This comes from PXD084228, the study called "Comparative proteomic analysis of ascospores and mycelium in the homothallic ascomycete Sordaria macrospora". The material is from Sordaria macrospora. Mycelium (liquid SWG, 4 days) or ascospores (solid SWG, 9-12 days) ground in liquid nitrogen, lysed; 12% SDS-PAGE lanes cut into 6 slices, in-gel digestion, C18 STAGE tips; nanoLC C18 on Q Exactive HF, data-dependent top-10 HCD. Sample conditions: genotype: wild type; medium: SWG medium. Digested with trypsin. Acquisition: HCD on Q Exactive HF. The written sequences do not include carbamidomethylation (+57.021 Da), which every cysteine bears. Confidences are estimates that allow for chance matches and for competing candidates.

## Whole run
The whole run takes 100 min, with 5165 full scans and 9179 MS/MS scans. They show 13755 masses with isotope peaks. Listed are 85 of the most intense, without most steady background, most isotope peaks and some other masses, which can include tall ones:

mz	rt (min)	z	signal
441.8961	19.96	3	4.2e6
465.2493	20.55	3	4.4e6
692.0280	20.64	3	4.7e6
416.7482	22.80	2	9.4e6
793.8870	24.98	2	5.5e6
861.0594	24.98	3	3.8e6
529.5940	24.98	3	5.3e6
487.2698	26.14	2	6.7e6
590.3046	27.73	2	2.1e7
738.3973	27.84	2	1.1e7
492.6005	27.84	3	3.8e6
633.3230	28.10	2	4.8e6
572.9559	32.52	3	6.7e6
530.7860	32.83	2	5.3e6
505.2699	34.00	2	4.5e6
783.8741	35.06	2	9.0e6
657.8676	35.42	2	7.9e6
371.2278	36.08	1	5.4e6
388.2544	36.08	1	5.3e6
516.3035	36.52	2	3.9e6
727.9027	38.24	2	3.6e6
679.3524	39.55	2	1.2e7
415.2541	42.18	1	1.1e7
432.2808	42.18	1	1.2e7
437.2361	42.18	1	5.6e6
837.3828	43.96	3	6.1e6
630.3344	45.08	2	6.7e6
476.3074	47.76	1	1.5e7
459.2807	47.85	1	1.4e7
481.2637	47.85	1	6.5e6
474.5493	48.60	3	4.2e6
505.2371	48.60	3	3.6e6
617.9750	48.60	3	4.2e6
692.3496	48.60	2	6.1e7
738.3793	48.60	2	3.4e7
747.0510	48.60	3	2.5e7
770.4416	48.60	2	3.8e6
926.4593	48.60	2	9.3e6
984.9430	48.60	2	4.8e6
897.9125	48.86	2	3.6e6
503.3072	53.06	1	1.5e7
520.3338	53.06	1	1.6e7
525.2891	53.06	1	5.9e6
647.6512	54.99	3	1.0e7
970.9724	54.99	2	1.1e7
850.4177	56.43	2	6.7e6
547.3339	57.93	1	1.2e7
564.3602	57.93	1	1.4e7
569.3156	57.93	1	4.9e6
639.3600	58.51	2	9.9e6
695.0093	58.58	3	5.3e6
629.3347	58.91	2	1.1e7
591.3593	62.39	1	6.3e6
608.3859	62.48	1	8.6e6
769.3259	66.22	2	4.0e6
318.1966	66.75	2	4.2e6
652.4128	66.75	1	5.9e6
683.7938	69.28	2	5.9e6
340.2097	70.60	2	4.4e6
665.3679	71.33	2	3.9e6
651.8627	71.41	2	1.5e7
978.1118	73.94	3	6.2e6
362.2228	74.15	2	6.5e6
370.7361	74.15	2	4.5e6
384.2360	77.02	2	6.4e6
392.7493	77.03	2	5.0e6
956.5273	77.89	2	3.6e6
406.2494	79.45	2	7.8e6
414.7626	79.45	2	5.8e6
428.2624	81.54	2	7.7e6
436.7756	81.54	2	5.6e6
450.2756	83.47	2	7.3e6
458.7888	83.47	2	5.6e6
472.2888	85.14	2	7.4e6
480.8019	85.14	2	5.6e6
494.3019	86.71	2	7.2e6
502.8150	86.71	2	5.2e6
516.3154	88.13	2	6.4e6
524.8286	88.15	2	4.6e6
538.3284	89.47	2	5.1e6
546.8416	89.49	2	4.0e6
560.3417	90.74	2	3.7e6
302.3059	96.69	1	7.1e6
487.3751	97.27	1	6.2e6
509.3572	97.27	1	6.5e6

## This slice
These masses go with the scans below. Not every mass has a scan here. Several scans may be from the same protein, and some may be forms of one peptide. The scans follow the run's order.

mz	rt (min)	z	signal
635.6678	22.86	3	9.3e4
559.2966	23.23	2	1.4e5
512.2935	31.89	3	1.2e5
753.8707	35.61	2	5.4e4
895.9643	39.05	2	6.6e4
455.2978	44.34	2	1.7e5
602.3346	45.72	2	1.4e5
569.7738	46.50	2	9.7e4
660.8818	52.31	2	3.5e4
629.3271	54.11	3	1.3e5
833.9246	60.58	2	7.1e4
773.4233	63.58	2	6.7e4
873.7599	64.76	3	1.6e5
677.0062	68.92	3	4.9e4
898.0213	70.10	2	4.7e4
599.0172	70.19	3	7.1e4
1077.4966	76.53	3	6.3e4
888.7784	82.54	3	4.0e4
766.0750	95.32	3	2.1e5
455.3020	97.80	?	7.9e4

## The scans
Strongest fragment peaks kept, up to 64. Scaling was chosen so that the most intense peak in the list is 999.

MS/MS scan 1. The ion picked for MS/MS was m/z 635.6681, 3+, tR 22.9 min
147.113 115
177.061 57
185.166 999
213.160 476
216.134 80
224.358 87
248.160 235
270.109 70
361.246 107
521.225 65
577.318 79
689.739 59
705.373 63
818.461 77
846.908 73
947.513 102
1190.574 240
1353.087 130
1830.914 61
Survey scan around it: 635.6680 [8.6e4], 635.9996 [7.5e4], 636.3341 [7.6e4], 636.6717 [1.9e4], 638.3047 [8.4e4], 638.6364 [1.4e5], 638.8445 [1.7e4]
Proposed peptide: LVASESKNEELQSELTK
How sure: 0.99
Also possible: n/a
Source protein: GRIP domain-containing protein (SMACR_06837, A0A8S8ZL06)
Annotated peaks:
  185.166 a2
  213.160 b2
  1190.574 y10
  248.160 y2
  147.113 y1
  361.246 y3
  947.513 y8
  216.134 SK internal
  577.318 y5
  818.461 y7
  846.908 y15(2+)
  705.373 y6

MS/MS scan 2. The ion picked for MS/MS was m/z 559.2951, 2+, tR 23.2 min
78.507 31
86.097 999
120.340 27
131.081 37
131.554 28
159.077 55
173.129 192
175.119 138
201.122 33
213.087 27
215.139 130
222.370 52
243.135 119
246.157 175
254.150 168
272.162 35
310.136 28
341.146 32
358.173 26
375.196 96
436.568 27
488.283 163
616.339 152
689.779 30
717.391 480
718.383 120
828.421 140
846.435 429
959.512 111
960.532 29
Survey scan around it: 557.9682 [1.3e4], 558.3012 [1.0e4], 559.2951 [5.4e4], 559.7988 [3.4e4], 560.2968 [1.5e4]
Proposed peptide: ASIETQLEAR
How sure: 0.99
Also possible: n/a
Source protein: GRIP domain-containing protein (SMACR_06837, A0A8S8ZL06)
Annotated peaks:
  86.097 Imm-L/I
  717.391 y6
  846.435 y7
  173.129 SI-CO internal
  246.157 y2
  254.150 b3-H2O
  488.283 y4
  616.339 y5
  828.421 y7-H2O
  175.119 y1
  215.139 IE-CO internal
  243.135 IE internal
  959.512 y8
  375.196 y3
  159.077 b2
  131.081 a2
  272.162 b3
  201.122 SI internal
  358.173 y3-NH3

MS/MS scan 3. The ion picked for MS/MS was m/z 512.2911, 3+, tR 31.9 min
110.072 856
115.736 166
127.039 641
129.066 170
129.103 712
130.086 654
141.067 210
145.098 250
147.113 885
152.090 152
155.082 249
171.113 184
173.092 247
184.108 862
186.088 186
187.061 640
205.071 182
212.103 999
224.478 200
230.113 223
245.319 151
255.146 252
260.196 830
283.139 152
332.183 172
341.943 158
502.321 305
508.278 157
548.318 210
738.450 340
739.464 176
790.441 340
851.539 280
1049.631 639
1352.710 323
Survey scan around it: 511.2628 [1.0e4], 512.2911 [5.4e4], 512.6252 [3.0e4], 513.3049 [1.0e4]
Proposed peptide: AGTAANPTLHVLEIK
How sure: 0.99
Also possible: n/a
Source protein: SKI2 protein (SMACR_06856, A0A8S8ZM36)
Annotated peaks:
  212.103 b3-H2O
  147.113 y1
  110.072 Imm-H
  260.196 y2
  129.103 y1-H2O
  130.086 y1-NH3
  1049.631 y9
  738.450 y6
  502.321 y4
  851.539 y7
  145.098 TA-CO internal
  155.082 TA-H2O internal
  173.092 TA internal
  230.113 b3
  548.318 PTLHV internal
  186.088 AN internal
  129.066 b2
  283.139 b4-H2O

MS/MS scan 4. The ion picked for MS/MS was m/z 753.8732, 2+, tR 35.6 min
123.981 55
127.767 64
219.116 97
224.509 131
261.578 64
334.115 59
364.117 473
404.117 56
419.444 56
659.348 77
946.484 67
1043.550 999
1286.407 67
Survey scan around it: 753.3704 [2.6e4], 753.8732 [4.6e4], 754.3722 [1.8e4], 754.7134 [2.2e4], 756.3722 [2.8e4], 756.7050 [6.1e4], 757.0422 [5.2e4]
Proposed peptide: TDM[+15.9949]VPNLTSNLER via the M+1 peak
How sure: 0.80
Also possible: n/a
Source protein: SKI2 protein (SMACR_06856, A0A8S8ZM36), if the peptide is right
Annotated peaks:
  1043.550 y9
  364.117 b3
  946.484 y8

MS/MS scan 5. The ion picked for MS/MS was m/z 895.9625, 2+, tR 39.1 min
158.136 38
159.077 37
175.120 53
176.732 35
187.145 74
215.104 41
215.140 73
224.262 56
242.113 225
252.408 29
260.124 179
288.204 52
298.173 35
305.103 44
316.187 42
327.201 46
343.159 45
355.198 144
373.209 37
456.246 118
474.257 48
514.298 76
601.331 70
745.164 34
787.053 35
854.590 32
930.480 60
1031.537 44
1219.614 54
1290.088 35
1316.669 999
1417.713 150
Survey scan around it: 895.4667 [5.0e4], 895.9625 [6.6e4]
Proposed peptide: SATLTPSTTSELSPEIR via the M+1 peak
How sure: 0.99
Also possible: n/a
Source protein: GRIP domain-containing protein (SMACR_06837, A0A8S8ZL06)
Annotated peaks:
  1316.669 y12
  242.113 b3-H2O
  260.124 b3
  1417.713 y13
  355.198 b4-H2O
  456.246 b5-H2O
  514.298 y4
  187.145 TL-CO internal
  215.140 TL internal
  601.331 y5
  930.480 y8
  1219.614 y11
  175.120 y1
  288.204 y2
  474.257 b5
  1031.537 y9
  316.187 TLT internal
  159.077 b2
  373.209 b4

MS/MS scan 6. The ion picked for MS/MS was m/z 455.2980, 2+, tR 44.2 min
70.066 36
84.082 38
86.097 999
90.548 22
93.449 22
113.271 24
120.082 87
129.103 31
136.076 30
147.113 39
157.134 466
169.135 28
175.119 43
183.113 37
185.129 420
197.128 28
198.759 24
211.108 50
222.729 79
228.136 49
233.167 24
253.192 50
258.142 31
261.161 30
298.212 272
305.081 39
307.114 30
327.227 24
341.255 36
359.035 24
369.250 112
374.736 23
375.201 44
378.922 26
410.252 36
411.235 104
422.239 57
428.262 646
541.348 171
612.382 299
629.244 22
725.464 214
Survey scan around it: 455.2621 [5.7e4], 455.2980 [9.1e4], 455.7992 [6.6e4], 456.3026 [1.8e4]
Proposed peptide: ALLAIPVGR
How sure: 0.99
Also possible: n/a
Source protein: SKI2 protein (SMACR_06856, A0A8S8ZM36)
Annotated peaks:
  86.097 Imm-L/I
  428.262 y4
  157.134 a2
  185.129 b2
  612.382 y6
  298.212 b3
  725.464 y7
  541.348 y5
  369.250 b4
  411.235 y4-NH3
  175.119 y1
  341.255 a4
  410.252 y4-H2O
  70.066 Imm-P
  169.135 PV-CO internal
  197.128 PV internal

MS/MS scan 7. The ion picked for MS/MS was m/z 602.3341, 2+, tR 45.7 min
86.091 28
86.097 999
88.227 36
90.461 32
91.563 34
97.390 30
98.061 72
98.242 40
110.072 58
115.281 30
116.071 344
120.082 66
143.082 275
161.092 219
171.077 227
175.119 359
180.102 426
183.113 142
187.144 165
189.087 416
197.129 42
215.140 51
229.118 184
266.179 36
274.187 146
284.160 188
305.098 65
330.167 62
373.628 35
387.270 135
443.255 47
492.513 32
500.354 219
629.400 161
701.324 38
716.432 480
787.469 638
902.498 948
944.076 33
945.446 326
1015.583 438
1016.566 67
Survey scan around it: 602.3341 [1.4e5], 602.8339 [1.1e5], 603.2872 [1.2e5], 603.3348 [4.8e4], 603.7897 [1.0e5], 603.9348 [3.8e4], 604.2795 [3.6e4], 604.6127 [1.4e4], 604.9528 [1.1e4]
Proposed peptide: STLDASELLVR
How sure: 0.99
Also possible: n/a
Source protein: GRIP domain-containing protein (SMACR_06837, A0A8S8ZL06)
Annotated peaks:
  86.097 Imm-L/I
  902.498 y8
  787.469 y7
  716.432 y6
  1015.583 y9
  189.087 b2
  175.119 y1
  171.077 b2-H2O
  161.092 a2
  500.354 y4
  284.160 b3-H2O
  229.118 LD internal
  187.144 TL-CO internal
  629.400 y5
  274.187 y2
  387.270 y3
  330.167 TLD internal
  215.140 TL internal
  443.255 SELL internal
  197.129 TL-H2O internal

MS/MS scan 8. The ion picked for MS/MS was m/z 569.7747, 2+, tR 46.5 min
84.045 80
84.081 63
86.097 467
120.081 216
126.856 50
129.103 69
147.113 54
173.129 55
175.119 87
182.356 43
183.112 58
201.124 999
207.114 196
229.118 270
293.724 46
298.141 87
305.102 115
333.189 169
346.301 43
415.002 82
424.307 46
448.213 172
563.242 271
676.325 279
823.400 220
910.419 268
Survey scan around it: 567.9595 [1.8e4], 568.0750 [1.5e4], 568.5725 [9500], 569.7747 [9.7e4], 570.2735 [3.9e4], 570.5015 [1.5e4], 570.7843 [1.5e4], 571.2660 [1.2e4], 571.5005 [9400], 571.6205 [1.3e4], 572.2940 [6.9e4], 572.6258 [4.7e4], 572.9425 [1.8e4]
Proposed peptide: DLSFIDDASR
How sure: 0.99
Also possible: n/a
Source protein: SKI2 protein (SMACR_06856, A0A8S8ZM36)
Annotated peaks:
  201.124 a2
  86.097 Imm-L/I
  676.325 y6
  563.242 y5
  229.118 b2
  910.419 y8
  823.400 y7
  120.081 Imm-F
  448.213 y4
  333.189 y3
  298.141 b3-H2O
  175.119 y1

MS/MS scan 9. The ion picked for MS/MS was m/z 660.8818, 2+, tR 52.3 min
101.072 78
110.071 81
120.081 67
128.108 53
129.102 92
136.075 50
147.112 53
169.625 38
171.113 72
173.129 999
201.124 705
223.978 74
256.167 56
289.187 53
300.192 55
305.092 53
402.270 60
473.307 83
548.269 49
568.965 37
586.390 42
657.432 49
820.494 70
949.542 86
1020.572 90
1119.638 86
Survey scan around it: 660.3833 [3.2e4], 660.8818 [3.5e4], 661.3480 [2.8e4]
Proposed peptide: TVVAEYAIALAAK via the M+1 peak
How sure: 0.99
Also possible: n/a
Source protein: SKI2 protein (SMACR_06856, A0A8S8ZM36)
Annotated peaks:
  173.129 a2
  201.124 b2
  129.102 y1-H2O
  1020.572 y10
  1119.638 y11
  949.542 y9
  473.307 y5
  171.113 VA internal
  820.494 y8
  402.270 y4
  256.167 AIA internal
  300.192 b3
  289.187 y3
  147.112 y1
  136.075 Imm-Y
  657.432 y7
  586.390 y6

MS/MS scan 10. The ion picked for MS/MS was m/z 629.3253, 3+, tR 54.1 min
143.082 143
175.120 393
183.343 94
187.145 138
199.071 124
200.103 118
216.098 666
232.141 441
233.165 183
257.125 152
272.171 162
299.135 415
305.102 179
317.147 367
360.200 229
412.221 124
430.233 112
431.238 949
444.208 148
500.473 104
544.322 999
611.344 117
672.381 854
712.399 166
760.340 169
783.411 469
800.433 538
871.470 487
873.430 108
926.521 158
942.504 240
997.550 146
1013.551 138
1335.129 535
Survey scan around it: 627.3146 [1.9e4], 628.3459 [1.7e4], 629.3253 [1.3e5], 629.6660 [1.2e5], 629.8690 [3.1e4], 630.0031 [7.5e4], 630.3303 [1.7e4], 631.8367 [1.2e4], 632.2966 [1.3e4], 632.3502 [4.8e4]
Proposed peptide: SQTLQSDLAAAQQLAQGR
How sure: 0.90
Also possible: n/a
Source protein: GRIP domain-containing protein (SMACR_06837, A0A8S8ZL06)
Annotated peaks:
  544.322 y5
  431.238 y4
  672.381 y6
  216.098 b2
  800.433 y7
  871.470 y8
  783.411 y7-NH3
  232.141 y2
  299.135 b3-H2O
  175.120 y1
  317.147 b3
  942.504 y9
  360.200 y3
  760.340 b7
  257.125 QQ internal
  444.208 LQSD internal
  143.082 AA internal
  1013.551 y10
  412.221 b4-H2O
  199.071 b2-NH3
  200.103 AQ internal
  430.233 b4
  873.430 b8

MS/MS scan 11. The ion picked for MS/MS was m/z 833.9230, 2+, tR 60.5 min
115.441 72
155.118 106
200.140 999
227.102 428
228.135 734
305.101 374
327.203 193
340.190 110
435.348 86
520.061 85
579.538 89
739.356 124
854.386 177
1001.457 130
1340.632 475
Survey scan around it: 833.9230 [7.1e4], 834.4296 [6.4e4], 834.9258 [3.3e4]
Proposed peptide: NIVPEIFN[+0.9840]GGDVYTK
How sure: 0.90
Also possible: n/a
Source protein: SKI2 protein (SMACR_06856, A0A8S8ZM36)
Annotated peaks:
  200.140 a2
  228.135 b2
  1340.632 y12
  227.102 PE internal
  327.203 b3
  854.386 y8
  1001.457 y9
  739.356 y7

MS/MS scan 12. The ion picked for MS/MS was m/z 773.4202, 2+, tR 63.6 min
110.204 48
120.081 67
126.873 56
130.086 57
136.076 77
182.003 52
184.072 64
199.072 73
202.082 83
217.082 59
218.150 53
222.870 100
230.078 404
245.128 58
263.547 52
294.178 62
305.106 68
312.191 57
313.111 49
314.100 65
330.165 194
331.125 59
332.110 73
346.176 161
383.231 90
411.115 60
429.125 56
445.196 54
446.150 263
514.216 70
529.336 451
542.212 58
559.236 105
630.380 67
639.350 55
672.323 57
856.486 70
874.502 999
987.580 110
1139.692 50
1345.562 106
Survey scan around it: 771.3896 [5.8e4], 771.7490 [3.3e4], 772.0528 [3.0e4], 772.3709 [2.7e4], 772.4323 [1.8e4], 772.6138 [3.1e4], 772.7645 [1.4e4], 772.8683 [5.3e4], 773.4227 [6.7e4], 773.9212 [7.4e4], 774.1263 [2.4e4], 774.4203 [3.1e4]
Proposed peptide: NDTDLLPFTPTLAK
How sure: 0.90
Also possible: n/a
Source protein: SKI2 protein (SMACR_06856, A0A8S8ZM36)
Annotated peaks:
  874.502 y8
  529.336 y5
  230.078 b2
  446.150 b4
  330.165 TDL internal
  346.176 PFT internal
  987.580 y9
  559.236 b5
  383.231 PTLA internal
  202.082 a2
  332.110 DTD internal
  199.072 DT-H2O internal
  856.486 y8-H2O
  120.081 Imm-F
  630.380 y6
  314.100 b3-NH3
  294.178 PTL-H2O internal
  217.082 DT internal
  331.125 b3
  245.128 PF internal
  542.212 b5-NH3
  672.323 b6
  312.191 PTL internal
  130.086 y1-NH3
  429.125 b4-NH3
  445.196 DTDL internal
  218.150 y2
  313.111 b3-H2O

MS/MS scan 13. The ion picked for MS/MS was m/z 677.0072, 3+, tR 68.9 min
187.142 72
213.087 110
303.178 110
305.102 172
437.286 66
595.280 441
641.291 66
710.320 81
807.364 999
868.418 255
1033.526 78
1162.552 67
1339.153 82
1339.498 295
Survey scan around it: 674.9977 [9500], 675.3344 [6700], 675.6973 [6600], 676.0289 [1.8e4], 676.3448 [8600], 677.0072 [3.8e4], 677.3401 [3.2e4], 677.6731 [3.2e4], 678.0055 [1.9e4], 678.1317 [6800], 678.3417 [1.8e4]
Proposed peptide: [-17.0265]-QSLSNQNLQLLPDYEQR
How sure: 0.90
Also possible: n/a
Source protein: SKI2 protein (SMACR_06856, A0A8S8ZM36)
Annotated peaks:
  807.364 y6
  595.280 y4
  868.418 b8
  303.178 y2
  213.087 PD internal
  1033.526 y8
  641.291 b6

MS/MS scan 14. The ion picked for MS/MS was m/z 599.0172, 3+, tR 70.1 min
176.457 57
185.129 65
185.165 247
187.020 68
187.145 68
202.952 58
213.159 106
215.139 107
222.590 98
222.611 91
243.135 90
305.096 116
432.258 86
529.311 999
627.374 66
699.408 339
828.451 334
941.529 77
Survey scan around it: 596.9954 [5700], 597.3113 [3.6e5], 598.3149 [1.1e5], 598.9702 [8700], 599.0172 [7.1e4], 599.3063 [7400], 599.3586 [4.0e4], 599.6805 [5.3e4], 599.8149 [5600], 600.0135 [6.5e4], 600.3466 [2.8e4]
Proposed peptide: VITLAEGGLLEVAPGLSR
How sure: 0.90
Also possible: n/a
Source protein: SKI2 protein (SMACR_06856, A0A8S8ZM36)
Annotated peaks:
  529.311 y5
  699.408 y7
  828.451 y8
  185.165 a2
  215.139 IT internal
  213.159 b2
  243.135 LE internal
  432.258 y4
  941.529 y9
  187.145 IT-CO internal
  627.374 b6
  185.129 LA internal

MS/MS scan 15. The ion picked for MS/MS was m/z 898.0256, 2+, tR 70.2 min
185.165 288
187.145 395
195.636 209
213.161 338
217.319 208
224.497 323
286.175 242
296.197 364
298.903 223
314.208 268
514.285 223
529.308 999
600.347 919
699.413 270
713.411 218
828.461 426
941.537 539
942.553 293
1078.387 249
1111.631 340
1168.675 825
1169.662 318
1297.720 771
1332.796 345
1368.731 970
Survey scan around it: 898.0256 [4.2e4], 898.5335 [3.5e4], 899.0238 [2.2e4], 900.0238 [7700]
Same neutral mass as scan 14, in a different charge state and at about the same time. Shared peaks include scan 14's b2, y5, y7, y8 and y9.
Proposed peptide: VITLAEGGLLEVAPGLSR
How sure: 0.99
Also possible: n/a
Source protein: SKI2 protein (SMACR_06856, A0A8S8ZM36)
Annotated peaks:
  529.308 y5
  1368.731 y14
  600.347 y6
  1168.675 y12
  1297.720 y13
  941.537 y9
  828.461 y8
  296.197 b3-H2O
  1111.631 y11
  213.161 b2
  185.165 a2
  699.413 y7
  314.208 b3
  286.175 TLA internal

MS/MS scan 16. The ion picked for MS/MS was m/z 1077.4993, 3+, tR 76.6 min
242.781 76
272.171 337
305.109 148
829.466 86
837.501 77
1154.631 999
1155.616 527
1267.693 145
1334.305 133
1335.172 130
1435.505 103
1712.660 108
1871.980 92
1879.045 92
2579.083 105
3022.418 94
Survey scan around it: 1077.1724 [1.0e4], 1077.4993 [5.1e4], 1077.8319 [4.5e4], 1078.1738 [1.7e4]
Proposed peptide: REESEDNEDDSEDIDAILPVEFPALEPR via the M+1 peak
How sure: 0.60
Also possible: n/a
Source protein: SKI2 protein (SMACR_06856, A0A8S8ZM36), if the peptide is right
Annotated peaks:
  1154.631 y10
  272.171 y2
  1267.693 y11
  1435.505 b12
  829.466 y7

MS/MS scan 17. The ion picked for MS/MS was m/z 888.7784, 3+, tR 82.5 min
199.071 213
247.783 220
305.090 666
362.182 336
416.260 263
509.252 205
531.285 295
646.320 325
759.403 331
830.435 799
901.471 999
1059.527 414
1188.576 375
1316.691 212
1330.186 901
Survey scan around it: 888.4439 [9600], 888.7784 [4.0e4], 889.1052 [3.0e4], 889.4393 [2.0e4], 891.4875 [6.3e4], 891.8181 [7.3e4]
Proposed peptide: GGAGFFPFAPGGLEGIESAAALDDQLR via the M+1 peak
How sure: 0.90
Also possible: n/a
Source protein: SKI2 protein (SMACR_06856, A0A8S8ZM36)
Annotated peaks:
  901.471 y8
  830.435 y7
  1059.527 y10
  1188.576 y11
  759.403 y6
  646.320 y5
  531.285 y4
  416.260 y3

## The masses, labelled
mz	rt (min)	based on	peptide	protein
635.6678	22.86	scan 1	LVASESKNEELQSELTK	GRIP domain-containing protein (A0A8S8ZL06)
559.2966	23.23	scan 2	ASIETQLEAR	GRIP domain-containing protein (A0A8S8ZL06)
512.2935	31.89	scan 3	AGTAANPTLHVLEIK	SKI2 protein (A0A8S8ZM36)
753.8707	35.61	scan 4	TDM[+15.9949]VPNLTSNLER via the M+1 peak (uncertain)	SKI2 protein (A0A8S8ZM36), if the peptide is right
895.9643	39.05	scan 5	SATLTPSTTSELSPEIR via the M+1 peak	GRIP domain-containing protein (A0A8S8ZL06)
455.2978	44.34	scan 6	ALLAIPVGR	SKI2 protein (A0A8S8ZM36)
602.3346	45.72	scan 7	STLDASELLVR	GRIP domain-containing protein (A0A8S8ZL06)
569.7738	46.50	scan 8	DLSFIDDASR	SKI2 protein (A0A8S8ZM36)
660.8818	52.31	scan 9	TVVAEYAIALAAK via the M+1 peak	SKI2 protein (A0A8S8ZM36)
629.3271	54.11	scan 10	SQTLQSDLAAAQQLAQGR	GRIP domain-containing protein (A0A8S8ZL06)
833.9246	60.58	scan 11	NIVPEIFN[+0.9840]GGDVYTK	SKI2 protein (A0A8S8ZM36)
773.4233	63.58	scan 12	NDTDLLPFTPTLAK	SKI2 protein (A0A8S8ZM36)
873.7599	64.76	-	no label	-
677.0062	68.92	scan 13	[-17.0265]-QSLSNQNLQLLPDYEQR	SKI2 protein (A0A8S8ZM36)
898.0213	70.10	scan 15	VITLAEGGLLEVAPGLSR	SKI2 protein (A0A8S8ZM36)
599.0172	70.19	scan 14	VITLAEGGLLEVAPGLSR	SKI2 protein (A0A8S8ZM36)
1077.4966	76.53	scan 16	REESEDNEDDSEDIDAILPVEFPALEPR via the M+1 peak (uncertain)	SKI2 protein (A0A8S8ZM36), if the peptide is right
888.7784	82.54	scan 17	GGAGFFPFAPGGLEGIESAAALDDQLR via the M+1 peak	SKI2 protein (A0A8S8ZM36)
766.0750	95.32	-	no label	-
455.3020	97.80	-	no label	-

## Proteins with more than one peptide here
- Scans 1, 2, 5, 7 and 10: 5 peptides of GRIP domain-containing protein (SMACR_06837, A0A8S8ZL06). These scans cover residues 144-160, 366-375, 418-434, 667-684 and 1005-1015 of its 1131 residues.
- Scans 3, 6, 8, 9, 11, 12, 13, 14, 15 and 17: 9 peptides of SKI2 protein (SMACR_06856, A0A8S8ZM36). These scans cover residues 147-173, 190-207, 353-365, 890-898, 928-942, 949-962, 996-1010, 1087-1103 and 1109-1118 of its 1294 residues. Scans 4 and 16 may belong here too.